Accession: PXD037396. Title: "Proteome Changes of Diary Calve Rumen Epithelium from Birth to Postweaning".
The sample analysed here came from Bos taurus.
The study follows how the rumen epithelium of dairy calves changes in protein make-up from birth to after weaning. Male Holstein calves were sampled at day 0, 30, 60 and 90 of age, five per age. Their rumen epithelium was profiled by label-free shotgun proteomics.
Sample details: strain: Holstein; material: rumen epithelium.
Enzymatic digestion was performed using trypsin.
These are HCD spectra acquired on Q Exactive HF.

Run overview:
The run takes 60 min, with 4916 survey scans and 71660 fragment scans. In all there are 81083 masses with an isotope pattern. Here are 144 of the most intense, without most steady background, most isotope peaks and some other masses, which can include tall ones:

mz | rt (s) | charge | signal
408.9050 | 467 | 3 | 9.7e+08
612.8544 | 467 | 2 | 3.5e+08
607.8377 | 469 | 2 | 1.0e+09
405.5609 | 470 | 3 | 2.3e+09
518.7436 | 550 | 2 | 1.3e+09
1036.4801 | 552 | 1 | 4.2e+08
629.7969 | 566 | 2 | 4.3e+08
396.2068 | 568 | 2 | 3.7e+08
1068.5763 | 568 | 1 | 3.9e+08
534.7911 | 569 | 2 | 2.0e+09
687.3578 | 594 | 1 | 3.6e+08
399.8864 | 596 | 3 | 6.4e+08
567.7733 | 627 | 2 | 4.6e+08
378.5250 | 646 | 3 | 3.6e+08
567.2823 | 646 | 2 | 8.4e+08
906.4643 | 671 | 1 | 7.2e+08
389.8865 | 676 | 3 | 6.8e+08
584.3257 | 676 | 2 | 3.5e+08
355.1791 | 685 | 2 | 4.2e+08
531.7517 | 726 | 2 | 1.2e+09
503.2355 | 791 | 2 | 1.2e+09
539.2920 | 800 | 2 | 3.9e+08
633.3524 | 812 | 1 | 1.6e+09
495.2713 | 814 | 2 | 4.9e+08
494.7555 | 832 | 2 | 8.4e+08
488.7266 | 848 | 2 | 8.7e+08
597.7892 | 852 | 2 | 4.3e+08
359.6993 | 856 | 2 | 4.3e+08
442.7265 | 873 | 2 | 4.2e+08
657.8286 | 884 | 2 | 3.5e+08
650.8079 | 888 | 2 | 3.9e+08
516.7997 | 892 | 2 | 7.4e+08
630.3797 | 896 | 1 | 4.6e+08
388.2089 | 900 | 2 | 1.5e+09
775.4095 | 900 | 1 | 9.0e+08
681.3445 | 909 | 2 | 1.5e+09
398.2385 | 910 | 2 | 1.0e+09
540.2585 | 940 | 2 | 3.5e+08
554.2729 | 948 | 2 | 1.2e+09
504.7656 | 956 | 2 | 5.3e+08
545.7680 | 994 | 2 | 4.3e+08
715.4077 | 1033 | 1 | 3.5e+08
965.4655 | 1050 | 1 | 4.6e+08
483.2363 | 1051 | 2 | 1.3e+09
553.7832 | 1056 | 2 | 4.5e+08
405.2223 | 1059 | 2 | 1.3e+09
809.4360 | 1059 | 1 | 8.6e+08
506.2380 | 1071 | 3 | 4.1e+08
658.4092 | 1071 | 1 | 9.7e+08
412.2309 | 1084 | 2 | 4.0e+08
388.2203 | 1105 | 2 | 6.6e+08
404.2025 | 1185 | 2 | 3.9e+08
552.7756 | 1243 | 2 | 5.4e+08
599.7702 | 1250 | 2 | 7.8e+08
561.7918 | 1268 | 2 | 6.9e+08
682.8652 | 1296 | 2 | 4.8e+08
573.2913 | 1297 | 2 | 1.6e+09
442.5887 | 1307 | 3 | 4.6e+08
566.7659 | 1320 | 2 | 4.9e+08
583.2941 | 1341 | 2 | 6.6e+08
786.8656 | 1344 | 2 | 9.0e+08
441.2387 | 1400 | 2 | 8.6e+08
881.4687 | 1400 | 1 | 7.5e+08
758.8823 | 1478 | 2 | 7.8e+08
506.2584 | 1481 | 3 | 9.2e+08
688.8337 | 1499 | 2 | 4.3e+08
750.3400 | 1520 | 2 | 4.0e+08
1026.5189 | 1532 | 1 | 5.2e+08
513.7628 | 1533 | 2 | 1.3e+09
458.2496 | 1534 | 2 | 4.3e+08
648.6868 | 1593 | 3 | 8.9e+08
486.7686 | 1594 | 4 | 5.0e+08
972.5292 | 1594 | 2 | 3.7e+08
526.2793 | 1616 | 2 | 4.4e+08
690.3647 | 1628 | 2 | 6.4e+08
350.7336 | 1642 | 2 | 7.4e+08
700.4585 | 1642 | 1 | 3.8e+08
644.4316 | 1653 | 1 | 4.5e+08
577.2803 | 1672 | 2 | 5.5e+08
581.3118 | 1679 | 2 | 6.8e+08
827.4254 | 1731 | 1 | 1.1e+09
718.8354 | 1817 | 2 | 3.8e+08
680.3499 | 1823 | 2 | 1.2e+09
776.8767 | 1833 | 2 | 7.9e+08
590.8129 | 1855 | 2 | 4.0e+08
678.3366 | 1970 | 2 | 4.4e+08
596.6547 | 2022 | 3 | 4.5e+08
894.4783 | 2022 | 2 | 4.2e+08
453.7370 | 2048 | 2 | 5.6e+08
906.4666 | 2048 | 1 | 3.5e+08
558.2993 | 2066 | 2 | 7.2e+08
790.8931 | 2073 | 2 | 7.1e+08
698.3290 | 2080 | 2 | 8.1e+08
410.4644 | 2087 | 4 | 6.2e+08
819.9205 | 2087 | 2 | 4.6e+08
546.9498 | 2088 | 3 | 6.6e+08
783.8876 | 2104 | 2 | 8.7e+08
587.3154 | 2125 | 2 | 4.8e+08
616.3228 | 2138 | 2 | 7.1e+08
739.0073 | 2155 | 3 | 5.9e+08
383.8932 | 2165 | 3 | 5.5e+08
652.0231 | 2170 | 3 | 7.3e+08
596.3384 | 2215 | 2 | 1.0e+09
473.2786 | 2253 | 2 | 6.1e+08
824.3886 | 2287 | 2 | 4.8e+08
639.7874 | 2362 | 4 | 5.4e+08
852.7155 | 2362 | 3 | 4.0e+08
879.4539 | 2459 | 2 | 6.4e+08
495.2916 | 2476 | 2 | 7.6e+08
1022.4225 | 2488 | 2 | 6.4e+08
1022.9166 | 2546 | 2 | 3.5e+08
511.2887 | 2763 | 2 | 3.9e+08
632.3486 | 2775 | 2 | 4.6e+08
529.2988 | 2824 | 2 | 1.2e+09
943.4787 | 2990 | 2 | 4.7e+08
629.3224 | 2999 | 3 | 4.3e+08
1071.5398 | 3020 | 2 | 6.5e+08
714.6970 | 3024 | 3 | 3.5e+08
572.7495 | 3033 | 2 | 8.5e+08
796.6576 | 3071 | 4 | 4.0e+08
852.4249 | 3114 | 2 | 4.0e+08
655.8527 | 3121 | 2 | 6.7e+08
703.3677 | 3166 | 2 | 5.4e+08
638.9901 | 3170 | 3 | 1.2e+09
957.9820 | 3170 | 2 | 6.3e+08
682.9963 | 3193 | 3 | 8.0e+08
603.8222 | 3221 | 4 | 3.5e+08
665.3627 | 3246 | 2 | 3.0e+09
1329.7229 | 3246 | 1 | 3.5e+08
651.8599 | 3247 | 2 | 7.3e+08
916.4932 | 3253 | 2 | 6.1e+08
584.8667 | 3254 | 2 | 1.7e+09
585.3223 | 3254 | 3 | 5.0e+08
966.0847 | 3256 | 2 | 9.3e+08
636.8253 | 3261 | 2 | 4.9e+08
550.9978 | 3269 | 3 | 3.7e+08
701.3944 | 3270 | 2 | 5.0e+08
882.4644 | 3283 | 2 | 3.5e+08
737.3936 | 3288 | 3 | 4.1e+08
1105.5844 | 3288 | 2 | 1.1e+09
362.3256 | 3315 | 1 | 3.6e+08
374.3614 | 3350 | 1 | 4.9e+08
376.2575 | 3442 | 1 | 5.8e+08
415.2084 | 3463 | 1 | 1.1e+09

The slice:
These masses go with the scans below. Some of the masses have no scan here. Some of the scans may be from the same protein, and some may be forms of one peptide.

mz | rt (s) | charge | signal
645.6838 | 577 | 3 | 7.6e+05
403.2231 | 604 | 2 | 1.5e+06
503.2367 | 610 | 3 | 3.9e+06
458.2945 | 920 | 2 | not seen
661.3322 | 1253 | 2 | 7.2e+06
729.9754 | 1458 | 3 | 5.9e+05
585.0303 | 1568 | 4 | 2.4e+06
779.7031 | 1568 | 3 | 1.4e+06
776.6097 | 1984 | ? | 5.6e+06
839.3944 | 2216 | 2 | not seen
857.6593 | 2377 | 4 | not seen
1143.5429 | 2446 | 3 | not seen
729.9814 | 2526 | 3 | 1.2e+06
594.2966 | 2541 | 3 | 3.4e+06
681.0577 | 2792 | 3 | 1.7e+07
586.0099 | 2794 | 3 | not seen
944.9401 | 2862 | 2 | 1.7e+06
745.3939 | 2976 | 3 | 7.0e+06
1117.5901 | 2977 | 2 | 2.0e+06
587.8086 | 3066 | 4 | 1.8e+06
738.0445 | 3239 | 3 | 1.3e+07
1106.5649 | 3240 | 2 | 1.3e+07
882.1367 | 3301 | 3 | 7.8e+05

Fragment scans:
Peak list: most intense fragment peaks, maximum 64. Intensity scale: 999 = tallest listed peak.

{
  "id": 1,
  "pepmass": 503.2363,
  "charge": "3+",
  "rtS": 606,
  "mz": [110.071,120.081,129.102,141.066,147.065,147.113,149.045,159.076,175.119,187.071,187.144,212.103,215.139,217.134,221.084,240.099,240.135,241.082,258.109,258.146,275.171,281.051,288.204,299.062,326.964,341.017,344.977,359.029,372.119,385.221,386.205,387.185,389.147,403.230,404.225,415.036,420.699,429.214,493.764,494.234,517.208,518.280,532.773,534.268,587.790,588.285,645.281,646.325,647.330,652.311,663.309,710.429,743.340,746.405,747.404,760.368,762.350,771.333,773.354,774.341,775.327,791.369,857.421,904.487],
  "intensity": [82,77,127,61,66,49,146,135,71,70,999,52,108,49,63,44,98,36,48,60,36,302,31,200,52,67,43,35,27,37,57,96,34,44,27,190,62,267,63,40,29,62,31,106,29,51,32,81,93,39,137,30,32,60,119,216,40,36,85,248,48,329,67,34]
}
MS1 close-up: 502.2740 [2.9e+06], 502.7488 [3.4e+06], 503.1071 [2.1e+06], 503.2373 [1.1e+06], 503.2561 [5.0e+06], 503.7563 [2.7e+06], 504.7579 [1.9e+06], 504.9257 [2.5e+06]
Best candidate: GEEQC[Carbamidomethyl]GHLIEAHK (prob. 80%)
From: Cytochrome c oxidase copper chaperone COX17 (COX17, A0ABI0P376), if the peptide is right
What each peak is:
159.076 → a2
129.102 → y1-H2O
110.071 → imm(H)
187.071 → b2
588.285 → y10-NH3(2+)
147.113 → y1
652.311 → y11-H2O(2+)
904.487 → y8
532.773 → y9(2+)
710.429 → y6
587.790 → y10-H2O(2+)
Likely interfering peptide: TIQEMQQK (2+, m/z 503.26): b2 215.139, y2 275.171, y3 403.230, y4 534.268, y5 663.309, y6 791.369

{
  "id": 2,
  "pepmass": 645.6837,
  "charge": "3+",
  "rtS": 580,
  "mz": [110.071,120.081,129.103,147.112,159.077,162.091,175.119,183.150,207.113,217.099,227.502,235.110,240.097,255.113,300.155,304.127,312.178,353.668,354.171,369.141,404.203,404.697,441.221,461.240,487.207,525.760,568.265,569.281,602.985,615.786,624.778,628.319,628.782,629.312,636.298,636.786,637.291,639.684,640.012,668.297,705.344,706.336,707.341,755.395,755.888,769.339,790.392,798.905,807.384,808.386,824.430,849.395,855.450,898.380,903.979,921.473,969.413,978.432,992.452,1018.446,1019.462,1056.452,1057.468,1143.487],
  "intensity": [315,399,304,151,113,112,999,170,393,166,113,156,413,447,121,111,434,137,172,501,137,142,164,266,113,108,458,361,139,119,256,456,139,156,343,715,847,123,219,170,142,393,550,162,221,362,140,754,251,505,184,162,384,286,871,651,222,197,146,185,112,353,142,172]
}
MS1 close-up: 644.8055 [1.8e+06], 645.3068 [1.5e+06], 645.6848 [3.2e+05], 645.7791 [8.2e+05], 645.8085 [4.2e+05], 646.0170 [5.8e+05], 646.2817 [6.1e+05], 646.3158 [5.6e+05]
Best candidate: KPLSSSSAAPQ[Deamidated]RPITTHR (prob. 80%)
From: Microtubule-associated protein RP/EB family member 1 (MAPRE1, Q3ZBD9), if the peptide is right
What each peak is:
175.119 → y1
903.979 → y17(2+)
798.905 → y15(2+)
312.178 → y2
207.113 → y3(2+)
855.450 → y16(2+)
110.071 → imm(H)
640.012 → precursor-NH3(3+)
755.395 → y14(2+)
790.392 → y15-NH3(2+)
602.985 → y17(3+)
639.684 → precursor-H2O(3+)

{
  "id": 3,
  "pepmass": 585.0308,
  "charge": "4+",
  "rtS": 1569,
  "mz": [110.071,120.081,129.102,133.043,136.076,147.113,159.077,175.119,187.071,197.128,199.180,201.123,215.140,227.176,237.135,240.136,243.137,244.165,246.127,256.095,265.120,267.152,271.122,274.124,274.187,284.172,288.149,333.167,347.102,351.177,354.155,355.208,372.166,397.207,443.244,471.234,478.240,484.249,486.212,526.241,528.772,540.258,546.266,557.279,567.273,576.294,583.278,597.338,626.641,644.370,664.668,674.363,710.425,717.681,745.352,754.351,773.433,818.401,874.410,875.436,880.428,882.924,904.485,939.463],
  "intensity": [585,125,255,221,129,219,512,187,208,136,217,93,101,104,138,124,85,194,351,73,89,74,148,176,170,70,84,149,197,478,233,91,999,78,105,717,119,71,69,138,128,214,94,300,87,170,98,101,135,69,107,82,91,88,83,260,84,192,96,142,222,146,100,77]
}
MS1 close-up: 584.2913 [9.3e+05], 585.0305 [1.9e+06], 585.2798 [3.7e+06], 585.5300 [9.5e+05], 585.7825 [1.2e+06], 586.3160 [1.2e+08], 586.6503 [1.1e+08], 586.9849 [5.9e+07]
Best candidate: DAC[Carbamidomethyl]IIEKGEEQC[Carbamidomethyl]GHLIEAHK (prob. 99%)
From: Cytochrome c oxidase copper chaperone COX17 (COX17, A0ABI0P376)
What each peak is:
110.071 → imm(H)
159.077 → a2
754.351 → y13(2+)
129.102 → y1-H2O
133.043 → imm(C(cam))
147.113 → y1
187.071 → b2
347.102 → b3
818.401 → y14(2+)
882.924 → y15(2+)
626.641 → y16(3+)
597.338 → y5
874.410 → y15-NH3(2+)
355.208 → y3
710.425 → y6
717.681 → y18(3+)
745.352 → y13-H2O(2+)
939.463 → y16(2+)
484.249 → y4
284.172 → y2

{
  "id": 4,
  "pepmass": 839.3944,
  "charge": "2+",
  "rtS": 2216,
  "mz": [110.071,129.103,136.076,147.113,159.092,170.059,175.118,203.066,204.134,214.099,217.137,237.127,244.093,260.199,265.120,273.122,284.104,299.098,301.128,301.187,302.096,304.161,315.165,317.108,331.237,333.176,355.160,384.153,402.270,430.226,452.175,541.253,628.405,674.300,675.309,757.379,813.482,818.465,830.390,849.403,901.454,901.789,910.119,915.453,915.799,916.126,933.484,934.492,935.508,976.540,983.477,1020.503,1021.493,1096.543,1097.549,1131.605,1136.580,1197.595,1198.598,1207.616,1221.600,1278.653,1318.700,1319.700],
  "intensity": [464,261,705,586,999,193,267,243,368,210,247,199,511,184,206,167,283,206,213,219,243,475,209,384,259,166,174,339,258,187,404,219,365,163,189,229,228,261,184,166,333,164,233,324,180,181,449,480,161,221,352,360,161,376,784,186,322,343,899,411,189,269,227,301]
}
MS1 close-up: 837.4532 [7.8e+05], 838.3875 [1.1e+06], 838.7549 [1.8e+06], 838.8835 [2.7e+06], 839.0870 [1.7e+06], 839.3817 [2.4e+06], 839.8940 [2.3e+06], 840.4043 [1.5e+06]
Best candidate: unknown
Some peaks fit a peptide that may have been co-isolated: SDGGYTYDTSDLAAIK (2+, m/z 838.89): y1 147.113, b2 203.066, y2 260.199, b4 317.108, y3 331.237, y4 402.270, y8 818.465, y9 933.484, y11 1197.595

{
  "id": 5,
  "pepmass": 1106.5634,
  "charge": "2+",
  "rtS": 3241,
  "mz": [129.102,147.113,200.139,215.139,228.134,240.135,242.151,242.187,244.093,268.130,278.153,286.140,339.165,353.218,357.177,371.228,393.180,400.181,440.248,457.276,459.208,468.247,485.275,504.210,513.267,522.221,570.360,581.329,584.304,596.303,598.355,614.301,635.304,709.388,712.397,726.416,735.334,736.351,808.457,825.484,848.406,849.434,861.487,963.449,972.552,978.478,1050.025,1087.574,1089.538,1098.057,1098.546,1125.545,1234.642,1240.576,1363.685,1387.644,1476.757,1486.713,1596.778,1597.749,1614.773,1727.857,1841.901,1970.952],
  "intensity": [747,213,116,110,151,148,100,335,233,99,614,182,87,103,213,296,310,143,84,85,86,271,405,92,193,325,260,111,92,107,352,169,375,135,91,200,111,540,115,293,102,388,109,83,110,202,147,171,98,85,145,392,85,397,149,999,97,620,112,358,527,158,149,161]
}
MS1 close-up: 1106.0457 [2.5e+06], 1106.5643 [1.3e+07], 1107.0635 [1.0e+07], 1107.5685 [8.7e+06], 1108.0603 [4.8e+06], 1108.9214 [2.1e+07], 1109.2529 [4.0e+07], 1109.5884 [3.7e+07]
Best candidate: IKENIQVFDFELTLEDMK (prob. 99%)
From: NADP-dependent oxidoreductase domain-containing protein (LOC527068, A0AAA9SSS7)
What each peak is:
1387.644 → y11
129.102 → y1-H2O
1486.713 → y12
278.153 → y2
736.351 → y6
1614.773 → y13
485.275 → b4
1240.576 → y10
1125.545 → y9
849.434 → y7
635.304 → y5
1597.749 → y13-NH3
598.355 → b5
242.187 → b2
522.221 → y4
393.180 → y3
371.228 → b3
825.484 → b7
468.247 → b4-NH3
570.360 → a5
244.093 → internal EN
357.177 → internal ENI
147.113 → y1
978.478 → y8
726.416 → b6
1087.574 → b9
1970.952 → y16
1727.857 → y14
228.134 → internal NI
1363.685 → b11
1841.901 → y15
1050.025 → y17(2+)
709.388 → b6-NH3
200.139 → internal NI-CO
808.457 → b7-NH3
1596.778 → y13-H2O
581.329 → b5-NH3
735.334 → y12-NH3(2+)
215.139 → internal LT
972.552 → b8
353.218 → b3-H2O
242.151 → internal IQ
1476.757 → b12
504.210 → y4-H2O
339.165 → internal ENI-H2O
459.208 → internal TLED
1098.057 → precursor-NH3(2+)
457.276 → a4
1234.642 → b10

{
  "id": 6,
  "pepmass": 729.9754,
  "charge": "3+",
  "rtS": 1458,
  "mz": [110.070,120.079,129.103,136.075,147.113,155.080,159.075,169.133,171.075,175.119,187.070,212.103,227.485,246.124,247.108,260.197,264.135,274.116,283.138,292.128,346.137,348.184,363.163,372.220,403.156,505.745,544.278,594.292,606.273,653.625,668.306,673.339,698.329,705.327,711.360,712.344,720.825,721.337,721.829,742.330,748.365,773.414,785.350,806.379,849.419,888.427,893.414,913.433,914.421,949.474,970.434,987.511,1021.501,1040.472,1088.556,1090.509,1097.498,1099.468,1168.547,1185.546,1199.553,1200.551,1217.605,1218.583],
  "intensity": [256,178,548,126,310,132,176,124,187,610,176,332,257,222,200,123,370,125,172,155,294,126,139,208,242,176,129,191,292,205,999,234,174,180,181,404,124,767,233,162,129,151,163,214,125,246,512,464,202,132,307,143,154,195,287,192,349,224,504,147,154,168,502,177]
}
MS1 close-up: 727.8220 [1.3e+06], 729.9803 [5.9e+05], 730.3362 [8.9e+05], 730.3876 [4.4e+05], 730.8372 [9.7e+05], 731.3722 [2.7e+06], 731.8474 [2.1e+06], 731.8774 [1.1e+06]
Best candidate: NPAVMMGAEGMEGGASGNQHSR (prob. 90%)
From: HECT-type E3 ubiquitin transferase (HECW2, F1N645)
What each peak is:
175.119 → y1
913.433 → y9
264.135 → y4(2+)
212.103 → b2
970.434 → y10
110.070 → imm(H)
1099.468 → y11
698.329 → y6
283.138 → b3
785.350 → y7

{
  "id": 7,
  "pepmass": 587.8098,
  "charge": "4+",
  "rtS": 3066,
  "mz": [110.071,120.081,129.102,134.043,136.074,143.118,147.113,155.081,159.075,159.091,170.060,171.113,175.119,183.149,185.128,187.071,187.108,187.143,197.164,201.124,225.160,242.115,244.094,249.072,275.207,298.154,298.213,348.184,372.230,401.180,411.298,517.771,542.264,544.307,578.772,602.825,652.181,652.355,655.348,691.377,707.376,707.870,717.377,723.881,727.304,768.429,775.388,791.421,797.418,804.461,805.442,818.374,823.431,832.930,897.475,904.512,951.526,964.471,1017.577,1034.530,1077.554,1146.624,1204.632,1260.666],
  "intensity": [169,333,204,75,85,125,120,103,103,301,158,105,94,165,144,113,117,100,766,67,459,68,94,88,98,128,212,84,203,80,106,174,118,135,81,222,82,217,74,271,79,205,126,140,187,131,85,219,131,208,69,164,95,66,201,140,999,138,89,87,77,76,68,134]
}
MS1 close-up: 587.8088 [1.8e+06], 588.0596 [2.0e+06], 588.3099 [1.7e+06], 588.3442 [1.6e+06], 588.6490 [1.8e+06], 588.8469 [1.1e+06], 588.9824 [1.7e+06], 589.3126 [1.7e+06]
Best candidate: WKGPSFDVQVGLHELLGHGSGK (prob. 99%)
From: Dipeptidyl peptidase 3 (DPP3, A0AAA9T7D8)
What each peak is:
120.081 → imm(F)
159.091 → imm(W)
602.825 → y12(2+)
652.355 → y13(2+)
707.870 → y14-NH3(2+)
129.102 → y1-H2O
897.475 → y9
517.771 → y10(2+)
110.071 → imm(H)
818.374 → b7
768.429 → y8
298.154 → b2-NH3
717.377 → b13-H2O(2+)
147.113 → y1
542.264 → y6
187.108 → y2-NH3
823.431 → y16(2+)
1034.530 → y10
348.184 → y4
401.180 → b7-NH3(2+)
707.376 → y14-H2O(2+)
655.348 → y7
1204.632 → y12

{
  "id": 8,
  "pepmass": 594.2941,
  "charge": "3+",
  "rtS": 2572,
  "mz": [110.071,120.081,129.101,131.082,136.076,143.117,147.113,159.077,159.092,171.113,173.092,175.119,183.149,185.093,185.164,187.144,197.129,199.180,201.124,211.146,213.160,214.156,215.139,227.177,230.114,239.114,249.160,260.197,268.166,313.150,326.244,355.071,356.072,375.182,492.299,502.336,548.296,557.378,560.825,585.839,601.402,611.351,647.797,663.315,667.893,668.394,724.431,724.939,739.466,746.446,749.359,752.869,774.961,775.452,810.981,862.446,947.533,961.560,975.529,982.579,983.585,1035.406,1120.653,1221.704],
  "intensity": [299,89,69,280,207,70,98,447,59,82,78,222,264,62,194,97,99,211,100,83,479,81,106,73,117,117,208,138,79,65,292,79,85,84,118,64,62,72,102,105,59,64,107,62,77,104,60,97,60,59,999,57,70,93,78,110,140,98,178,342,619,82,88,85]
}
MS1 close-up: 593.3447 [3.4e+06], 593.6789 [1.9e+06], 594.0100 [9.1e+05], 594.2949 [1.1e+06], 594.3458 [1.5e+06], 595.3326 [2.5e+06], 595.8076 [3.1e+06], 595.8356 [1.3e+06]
Best candidate: MASGADSKGDDLSTAILK with an M+1 precursor (prob. 10%); or HTPADVQLIGTDSQGNK (prob. 10%)
The evidence is split between these peptides.
What each peak is (first sequence):
975.529 → y9
260.197 → y2
147.113 → y1
187.144 → y3(2+)
1035.406 → b11
129.101 → y1-H2O
Likely interfering peptide: SAATLITHPFHVITLR (3+, m/z 593.01): b2 159.077, y1 175.119, b3 230.114, y4 502.336, y5 601.402, y8 982.579

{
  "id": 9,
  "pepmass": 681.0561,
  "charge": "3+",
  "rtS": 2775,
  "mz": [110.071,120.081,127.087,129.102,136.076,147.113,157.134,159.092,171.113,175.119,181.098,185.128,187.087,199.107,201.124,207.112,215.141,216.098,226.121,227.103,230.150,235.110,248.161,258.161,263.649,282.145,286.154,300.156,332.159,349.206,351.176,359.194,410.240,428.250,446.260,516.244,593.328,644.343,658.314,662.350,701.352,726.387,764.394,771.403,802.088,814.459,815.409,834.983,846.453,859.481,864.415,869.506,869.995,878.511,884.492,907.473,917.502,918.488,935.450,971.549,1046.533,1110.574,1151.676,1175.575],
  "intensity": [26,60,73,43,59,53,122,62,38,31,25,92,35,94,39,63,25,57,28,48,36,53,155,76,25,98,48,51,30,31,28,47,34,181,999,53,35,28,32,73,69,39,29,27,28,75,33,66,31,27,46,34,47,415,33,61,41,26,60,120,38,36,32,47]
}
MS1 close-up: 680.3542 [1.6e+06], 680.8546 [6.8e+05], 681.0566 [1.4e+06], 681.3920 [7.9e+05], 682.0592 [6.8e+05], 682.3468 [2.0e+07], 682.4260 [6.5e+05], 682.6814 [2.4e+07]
Best candidate: VWSTFLRPELVRPALEK (prob. 90%)
From: NADP-dependent oxidoreductase domain-containing protein (LOC527068, A0AAA9SSS7)
What each peak is:
878.511 → y15(2+)
971.549 → y16(2+)
258.161 → a2
834.983 → y14(2+)
159.092 → imm(W)
120.081 → imm(F)
147.113 → y1
286.154 → b2
869.995 → y15-NH3(2+)
129.102 → y1-H2O
869.506 → y15-H2O(2+)
1151.676 → y10

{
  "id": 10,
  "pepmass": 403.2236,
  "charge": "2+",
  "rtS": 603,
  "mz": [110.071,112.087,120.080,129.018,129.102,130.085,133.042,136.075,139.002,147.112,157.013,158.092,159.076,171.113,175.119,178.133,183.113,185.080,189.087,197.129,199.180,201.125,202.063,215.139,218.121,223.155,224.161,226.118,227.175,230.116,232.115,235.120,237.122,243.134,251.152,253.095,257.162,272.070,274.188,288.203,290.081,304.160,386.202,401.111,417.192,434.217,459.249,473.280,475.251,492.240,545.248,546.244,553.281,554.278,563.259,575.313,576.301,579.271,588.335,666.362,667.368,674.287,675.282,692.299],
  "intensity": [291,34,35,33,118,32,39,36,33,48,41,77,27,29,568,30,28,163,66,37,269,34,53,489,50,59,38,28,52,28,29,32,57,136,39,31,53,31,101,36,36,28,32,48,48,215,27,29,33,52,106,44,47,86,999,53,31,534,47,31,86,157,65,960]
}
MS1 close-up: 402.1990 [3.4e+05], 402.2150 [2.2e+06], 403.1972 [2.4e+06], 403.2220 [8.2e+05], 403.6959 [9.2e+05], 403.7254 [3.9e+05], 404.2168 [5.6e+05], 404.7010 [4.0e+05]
Best candidate: LLSSTER (prob. 85%)
From: Dipeptidyl peptidase 3 (DPP3, A0AAA9T7D8)
What each peak is:
175.119 → y1
579.271 → y5
199.180 → a2
158.092 → y1-NH3
492.240 → y4
227.175 → b2
112.087 → imm(R-NH3)
304.160 → y2

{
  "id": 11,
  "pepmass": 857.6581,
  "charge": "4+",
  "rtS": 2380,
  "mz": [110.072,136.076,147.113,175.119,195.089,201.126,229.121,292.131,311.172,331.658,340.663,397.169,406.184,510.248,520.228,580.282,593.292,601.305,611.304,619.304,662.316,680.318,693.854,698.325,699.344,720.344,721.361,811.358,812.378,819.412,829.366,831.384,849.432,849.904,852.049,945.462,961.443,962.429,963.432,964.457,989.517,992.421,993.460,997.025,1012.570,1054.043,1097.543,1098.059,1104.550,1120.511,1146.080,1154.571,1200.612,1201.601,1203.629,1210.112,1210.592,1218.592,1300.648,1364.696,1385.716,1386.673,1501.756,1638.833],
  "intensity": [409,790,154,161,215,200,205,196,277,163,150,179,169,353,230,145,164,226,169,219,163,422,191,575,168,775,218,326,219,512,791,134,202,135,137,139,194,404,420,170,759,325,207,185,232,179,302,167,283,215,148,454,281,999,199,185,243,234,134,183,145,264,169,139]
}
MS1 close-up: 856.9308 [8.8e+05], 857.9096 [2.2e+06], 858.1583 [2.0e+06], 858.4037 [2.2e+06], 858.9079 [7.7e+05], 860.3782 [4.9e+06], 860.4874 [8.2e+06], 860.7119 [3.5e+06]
Best candidate: HGMALTSMYQNSNIQIHHYPN[Deamidated]GIVTVNC[Carbamidomethyl]AR (prob. 99%)
From: Transforming growth factor-beta-induced protein ig-h3 (TGFBI, P55906)
What each peak is:
1201.601 → y11
829.366 → b8
136.076 → imm(Y)
720.344 → y6
989.517 → y9
698.325 → b7
819.412 → y7
1154.571 → y20(2+)
680.318 → b7-H2O
110.072 → imm(H)
510.248 → b5
811.358 → b8-H2O
992.421 → b9
1097.543 → y19(2+)
1104.550 → y10
1218.592 → y21(2+)
520.228 → y4
601.305 → y11(2+)
619.304 → y5
1120.511 → b10
195.089 → b2
292.131 → internal YQ
997.025 → y17(2+)
397.169 → b4
1054.043 → y18(2+)
406.184 → y3
611.304 → b6
593.292 → b6-H2O
175.119 → y1
340.663 → b7-H2O(2+)

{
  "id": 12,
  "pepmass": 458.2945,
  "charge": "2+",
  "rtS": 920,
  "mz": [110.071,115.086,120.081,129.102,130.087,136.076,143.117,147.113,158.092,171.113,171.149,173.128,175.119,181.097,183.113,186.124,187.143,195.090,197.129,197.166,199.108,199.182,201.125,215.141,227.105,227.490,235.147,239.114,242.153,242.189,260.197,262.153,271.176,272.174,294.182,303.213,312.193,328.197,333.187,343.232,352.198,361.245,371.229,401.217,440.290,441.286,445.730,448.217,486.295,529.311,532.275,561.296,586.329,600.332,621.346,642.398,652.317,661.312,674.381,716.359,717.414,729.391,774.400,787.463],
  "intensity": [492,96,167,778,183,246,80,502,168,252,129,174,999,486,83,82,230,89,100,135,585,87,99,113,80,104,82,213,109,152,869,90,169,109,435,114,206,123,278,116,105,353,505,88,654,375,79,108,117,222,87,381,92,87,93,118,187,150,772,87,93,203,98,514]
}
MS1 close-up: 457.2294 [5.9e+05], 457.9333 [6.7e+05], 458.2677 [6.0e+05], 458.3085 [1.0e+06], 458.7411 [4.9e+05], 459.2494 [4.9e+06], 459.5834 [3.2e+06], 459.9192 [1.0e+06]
Best candidate: KIIGKNSR (prob. 55%)
What each peak is:
175.119 → y1
674.381 → y6
787.463 → y7
371.229 → b7(2+)
561.296 → y5
158.092 → y1-NH3
242.189 → b2
262.153 → y2

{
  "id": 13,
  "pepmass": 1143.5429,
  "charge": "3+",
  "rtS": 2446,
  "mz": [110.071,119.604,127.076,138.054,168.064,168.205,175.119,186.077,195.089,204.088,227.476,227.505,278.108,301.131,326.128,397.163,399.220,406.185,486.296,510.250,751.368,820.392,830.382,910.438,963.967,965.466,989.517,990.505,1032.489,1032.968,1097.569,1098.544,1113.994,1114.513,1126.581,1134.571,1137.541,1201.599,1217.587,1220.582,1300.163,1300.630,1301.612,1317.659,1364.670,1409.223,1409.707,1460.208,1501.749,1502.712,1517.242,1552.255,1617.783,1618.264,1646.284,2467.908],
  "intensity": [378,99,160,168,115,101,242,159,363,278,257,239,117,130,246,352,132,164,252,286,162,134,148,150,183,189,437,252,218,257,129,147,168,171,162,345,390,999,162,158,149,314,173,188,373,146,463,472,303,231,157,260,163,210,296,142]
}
Best candidate: HGMALTSMYQNSNIQIHHYPNGIVTVN[Deamidated]C[Carbamidomethyl]AR with an M+1 precursor (prob. 60%); or HGMALTSMYQNSNIQIHHYPN[Deamidated]GIVTVNC[Carbamidomethyl]AR with an M+1 precursor (prob. 30%)
From: Transforming growth factor-beta-induced protein ig-h3 (TGFBI, P55906)
What each peak is (first sequence):
1201.599 → y11
1137.541 → precursor-NH3(3+)
110.071 → imm(H)
1364.670 → y12
195.089 → b2
397.163 → b4
1501.749 → y13
510.250 → b5
990.505 → y9
326.128 → b3
175.119 → y1
1502.712 → b27-H2O(2+)
1032.489 → b18(2+)
1618.264 → b29-H2O(2+)
963.967 → b17(2+)
1113.994 → b19(2+)
406.185 → y3
751.368 → y13(2+)
830.382 → b15-NH3(2+)
820.392 → y7
301.131 → internal HY

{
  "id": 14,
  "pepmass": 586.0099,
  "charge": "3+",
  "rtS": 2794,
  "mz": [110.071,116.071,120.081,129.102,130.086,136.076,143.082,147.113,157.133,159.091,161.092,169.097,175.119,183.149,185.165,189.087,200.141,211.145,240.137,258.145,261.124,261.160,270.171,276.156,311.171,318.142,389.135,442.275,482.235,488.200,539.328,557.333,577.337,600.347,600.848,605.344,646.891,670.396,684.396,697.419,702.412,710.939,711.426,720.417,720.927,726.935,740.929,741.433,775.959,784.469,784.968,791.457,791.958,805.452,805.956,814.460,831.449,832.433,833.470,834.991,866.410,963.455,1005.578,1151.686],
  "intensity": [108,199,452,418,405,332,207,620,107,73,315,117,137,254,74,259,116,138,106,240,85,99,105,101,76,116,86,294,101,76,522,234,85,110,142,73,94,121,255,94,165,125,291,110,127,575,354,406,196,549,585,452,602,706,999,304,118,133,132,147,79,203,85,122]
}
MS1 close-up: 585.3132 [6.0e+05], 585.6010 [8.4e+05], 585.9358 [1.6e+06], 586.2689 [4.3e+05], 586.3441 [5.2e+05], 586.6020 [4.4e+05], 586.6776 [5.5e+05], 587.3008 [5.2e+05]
Against scan 9, this peptide measures about 285.14 Da lighter. Shared peaks include scan 9's y1, y10 and y14(2+).
Best candidate: STFLRPELVRPALEK (prob. 99%)
From: NADP-dependent oxidoreductase domain-containing protein (LOC527068, A0AAA9SSS7)
What each peak is:
805.956 → b14(2+)+i
805.452 → b14(2+)
147.113 → y1
784.968 → y13(2+)+i
784.469 → y13(2+)
539.328 → y5-H2O
120.081 → imm(F)
129.102 → y1-H2O
741.433 → b13(2+)+i
130.086 → y1-NH3
740.929 → b13(2+)
161.092 → a2
189.087 → b2
684.396 → b12(2+)
258.145 → y2-H2O
557.333 → y5
775.959 → y13-NH3(2+)
702.412 → y12-NH3(2+)
834.991 → y14(2+)
600.848 → b10(2+)+i
710.939 → y12(2+)
1151.686 → y10
831.449 → b7
169.097 → internal PA
318.142 → b3-H2O
600.347 → b10(2+)
276.156 → y2
261.160 → internal FL
605.344 → b5

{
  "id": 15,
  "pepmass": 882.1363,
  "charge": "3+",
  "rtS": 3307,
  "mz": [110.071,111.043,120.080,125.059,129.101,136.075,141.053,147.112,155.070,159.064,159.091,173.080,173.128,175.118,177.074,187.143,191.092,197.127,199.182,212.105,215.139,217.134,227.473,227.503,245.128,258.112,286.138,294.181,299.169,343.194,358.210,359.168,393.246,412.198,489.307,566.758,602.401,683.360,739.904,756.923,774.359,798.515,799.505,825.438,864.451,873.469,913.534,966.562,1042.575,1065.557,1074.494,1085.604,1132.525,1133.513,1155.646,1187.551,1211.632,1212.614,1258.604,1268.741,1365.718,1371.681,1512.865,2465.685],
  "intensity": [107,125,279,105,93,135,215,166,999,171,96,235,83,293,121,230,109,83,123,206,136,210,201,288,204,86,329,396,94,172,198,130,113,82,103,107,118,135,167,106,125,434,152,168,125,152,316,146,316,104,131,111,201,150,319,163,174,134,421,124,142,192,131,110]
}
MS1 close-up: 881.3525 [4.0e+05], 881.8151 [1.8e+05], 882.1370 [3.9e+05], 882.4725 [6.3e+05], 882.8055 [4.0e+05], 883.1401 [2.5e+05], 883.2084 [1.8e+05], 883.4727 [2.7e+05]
Best candidate: TLQWMNPNFPFLLEDPVLSAIAK (prob. 99%)
From: NADP-dependent oxidoreductase domain-containing protein (LOC527068, A0AAA9SSS7)
What each peak is:
798.515 → y8
1155.646 → y11
913.534 → y9
1042.575 → y10
120.080 → imm(F)
187.143 → a2
1132.525 → b9
358.210 → internal PFL
343.194 → b3
147.112 → y1
215.139 → b2
1512.865 → y14
774.359 → b6
1268.741 → y12
756.923 → y14(2+)
489.307 → y5
159.091 → imm(W)
129.101 → y1-H2O
197.127 → b2-H2O

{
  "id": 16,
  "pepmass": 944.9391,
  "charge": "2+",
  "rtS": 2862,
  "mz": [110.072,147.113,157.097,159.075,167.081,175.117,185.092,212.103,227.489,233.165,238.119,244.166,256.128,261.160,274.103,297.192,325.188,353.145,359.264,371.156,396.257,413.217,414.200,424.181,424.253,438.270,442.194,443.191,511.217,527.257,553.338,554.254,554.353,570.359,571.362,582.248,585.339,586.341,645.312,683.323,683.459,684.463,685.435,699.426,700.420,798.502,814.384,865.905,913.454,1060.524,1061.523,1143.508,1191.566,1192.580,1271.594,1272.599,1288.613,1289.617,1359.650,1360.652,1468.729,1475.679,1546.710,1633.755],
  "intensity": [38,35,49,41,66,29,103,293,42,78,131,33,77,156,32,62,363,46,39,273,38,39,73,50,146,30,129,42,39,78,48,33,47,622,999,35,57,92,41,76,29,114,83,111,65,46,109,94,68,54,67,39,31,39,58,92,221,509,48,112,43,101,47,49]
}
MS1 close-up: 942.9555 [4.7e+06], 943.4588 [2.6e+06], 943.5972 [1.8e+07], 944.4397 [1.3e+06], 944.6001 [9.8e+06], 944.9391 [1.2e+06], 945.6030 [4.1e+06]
Best candidate: EANVDAVDIM[Oxidation]GC[Carbamidomethyl]TALHR with an M+1 precursor (prob. 50%)
From: Ankyrin repeat domain 44 (ANKRD44, A0ABI0P6T0), if the peptide is right
What each peak is:
1289.617 → y11+i
1288.613 → y11
1360.652 → y12+i
814.384 → y7
1272.599 → y11-NH3+i
414.200 → b4
1271.594 → y11-NH3
1359.650 → y12
511.217 → b5-H2O
110.072 → imm(H)
582.248 → b6-H2O
175.117 → y1

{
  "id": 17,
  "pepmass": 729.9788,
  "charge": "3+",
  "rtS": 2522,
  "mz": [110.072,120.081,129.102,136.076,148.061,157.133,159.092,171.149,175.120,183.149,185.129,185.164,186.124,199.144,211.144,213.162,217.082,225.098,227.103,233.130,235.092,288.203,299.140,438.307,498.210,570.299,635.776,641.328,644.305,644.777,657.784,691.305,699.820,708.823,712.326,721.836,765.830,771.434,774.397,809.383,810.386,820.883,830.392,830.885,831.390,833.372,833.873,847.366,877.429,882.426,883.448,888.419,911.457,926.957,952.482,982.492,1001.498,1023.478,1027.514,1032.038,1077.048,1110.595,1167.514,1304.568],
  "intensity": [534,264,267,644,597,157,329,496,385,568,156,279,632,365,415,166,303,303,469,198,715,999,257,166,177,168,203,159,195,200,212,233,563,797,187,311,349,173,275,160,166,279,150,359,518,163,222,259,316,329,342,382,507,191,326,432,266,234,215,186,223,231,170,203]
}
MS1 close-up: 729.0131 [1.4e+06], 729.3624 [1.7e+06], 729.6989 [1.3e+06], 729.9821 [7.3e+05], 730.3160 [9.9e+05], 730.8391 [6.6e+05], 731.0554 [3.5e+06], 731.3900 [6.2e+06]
Best candidate: YYDFQHVVDHPEYPYSE (prob. 85%)
From: NADP-dependent oxidoreductase domain-containing protein (LOC527068, A0AAA9SSS7)
What each peak is:
235.092 → y2
136.076 → imm(Y)
148.061 → y1
110.072 → imm(H)
765.830 → b12(2+)
217.082 → y2-H2O
120.081 → imm(F)
847.366 → b13(2+)
299.140 → a2
1304.568 → b10
1167.514 → b9

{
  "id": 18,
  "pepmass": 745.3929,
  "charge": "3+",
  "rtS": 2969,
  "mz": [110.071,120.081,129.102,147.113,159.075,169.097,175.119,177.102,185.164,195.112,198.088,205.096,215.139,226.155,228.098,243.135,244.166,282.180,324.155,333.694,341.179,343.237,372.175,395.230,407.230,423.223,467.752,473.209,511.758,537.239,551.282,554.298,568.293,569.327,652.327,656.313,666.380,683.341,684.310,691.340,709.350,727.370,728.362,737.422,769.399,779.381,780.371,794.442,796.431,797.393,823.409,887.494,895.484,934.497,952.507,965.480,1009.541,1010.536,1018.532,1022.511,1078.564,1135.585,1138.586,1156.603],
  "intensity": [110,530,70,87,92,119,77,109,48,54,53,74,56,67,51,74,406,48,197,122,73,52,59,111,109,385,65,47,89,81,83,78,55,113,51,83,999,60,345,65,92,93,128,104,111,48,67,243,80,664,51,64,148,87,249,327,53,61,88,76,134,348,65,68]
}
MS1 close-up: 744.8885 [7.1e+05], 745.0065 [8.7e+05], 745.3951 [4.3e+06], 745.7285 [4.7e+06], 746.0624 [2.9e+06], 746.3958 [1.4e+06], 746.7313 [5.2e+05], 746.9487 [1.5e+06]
Best candidate: LNDGHFIPALGFGTGAPPEVPK (prob. 99%)
From: NADP-dependent oxidoreductase domain-containing protein (LOC527068, A0AAA9SSS7)
What each peak is:
666.380 → y6
797.393 → b7
120.081 → imm(F)
244.166 → y2
423.223 → internal PPEV
1135.585 → b11
684.310 → b6
965.480 → b9
952.507 → y10
794.442 → y8
324.155 → internal PPE
895.484 → y9
1078.564 → b10
333.694 → y6(2+)
169.097 → internal PA
569.327 → y5
769.399 → a7
110.071 → imm(H)
177.102 → internal GF-CO
737.422 → y7
159.075 → internal GT
934.497 → y10-H2O
147.113 → y1
656.313 → a6
537.239 → b5
205.096 → internal GF
129.102 → y1-H2O
1156.603 → y12
780.371 → b7-NH3
226.155 → y2-H2O
467.752 → y10-H2O(2+)
1138.586 → y12-H2O
568.293 → b11(2+)
195.112 → internal PP
343.237 → y3
282.180 → internal IPA
779.381 → b7-H2O

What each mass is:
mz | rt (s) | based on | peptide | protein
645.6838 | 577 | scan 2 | KPLSSSSAAPQ[Deamidated]RPITTHR (uncertain) | MAPRE1, if the peptide is right
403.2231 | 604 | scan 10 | LLSSTER | DPP3
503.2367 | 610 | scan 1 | GEEQC[Carbamidomethyl]GHLIEAHK (uncertain) | COX17, if the peptide is right
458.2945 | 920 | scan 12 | KIIGKNSR (uncertain) | -
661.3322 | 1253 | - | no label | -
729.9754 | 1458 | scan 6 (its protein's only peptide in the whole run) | NPAVMMGAEGMEGGASGNQHSR | HECW2 (rests on one peptide)
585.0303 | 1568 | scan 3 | DAC[Carbamidomethyl]IIEKGEEQC[Carbamidomethyl]GHLIEAHK | COX17
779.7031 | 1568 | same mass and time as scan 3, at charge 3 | DAC[Carbamidomethyl]IIEKGEEQC[Carbamidomethyl]GHLIEAHK | COX17
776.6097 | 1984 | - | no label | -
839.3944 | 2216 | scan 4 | no label | -
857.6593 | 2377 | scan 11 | HGMALTSMYQNSNIQIHHYPN[Deamidated]GIVTVNC[Carbamidomethyl]AR | TGFBI
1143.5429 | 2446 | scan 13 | HGMALTSMYQNSNIQIHHYPNGIVTVN[Deamidated]C[Carbamidomethyl]AR with an M+1 precursor (uncertain) | TGFBI
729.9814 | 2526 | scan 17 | YYDFQHVVDHPEYPYSE | NADP-dependent oxidoreductase domain-containing protein (A0AAA9SSS7)
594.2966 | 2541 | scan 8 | MASGADSKGDDLSTAILK with an M+1 precursor (only a guess) | -
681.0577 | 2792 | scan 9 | VWSTFLRPELVRPALEK | NADP-dependent oxidoreductase domain-containing protein (A0AAA9SSS7)
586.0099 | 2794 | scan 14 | STFLRPELVRPALEK | NADP-dependent oxidoreductase domain-containing protein (A0AAA9SSS7)
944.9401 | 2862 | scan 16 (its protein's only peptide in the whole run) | EANVDAVDIM[Oxidation]GC[Carbamidomethyl]TALHR with an M+1 precursor (uncertain) | ANKRD44, if the peptide is right (rests on one peptide)
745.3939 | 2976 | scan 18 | LNDGHFIPALGFGTGAPPEVPK | NADP-dependent oxidoreductase domain-containing protein (A0AAA9SSS7)
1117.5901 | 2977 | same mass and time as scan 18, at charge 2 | LNDGHFIPALGFGTGAPPEVPK | NADP-dependent oxidoreductase domain-containing protein (A0AAA9SSS7)
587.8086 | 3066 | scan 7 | WKGPSFDVQVGLHELLGHGSGK | DPP3
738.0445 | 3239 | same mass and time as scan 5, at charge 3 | IKENIQVFDFELTLEDMK | NADP-dependent oxidoreductase domain-containing protein (A0AAA9SSS7)
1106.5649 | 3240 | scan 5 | IKENIQVFDFELTLEDMK | NADP-dependent oxidoreductase domain-containing protein (A0AAA9SSS7)
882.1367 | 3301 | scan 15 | TLQWMNPNFPFLLEDPVLSAIAK | NADP-dependent oxidoreductase domain-containing protein (A0AAA9SSS7)

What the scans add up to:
- Scans 5, 9, 14, 15, 17 and 18: 6 peptides of NADP-dependent oxidoreductase domain-containing protein (LOC527068, A0AAA9SSS7). These scans cover residues 10-31, 85-101, 224-246, 277-294 and 305-321 of its 323 residues.
- Scans 7 and 10: 2 peptides of Dipeptidyl peptidase 3 (DPP3, A0AAA9T7D8). These scans cover residues 45-51 and 458-479 of its 750 residues.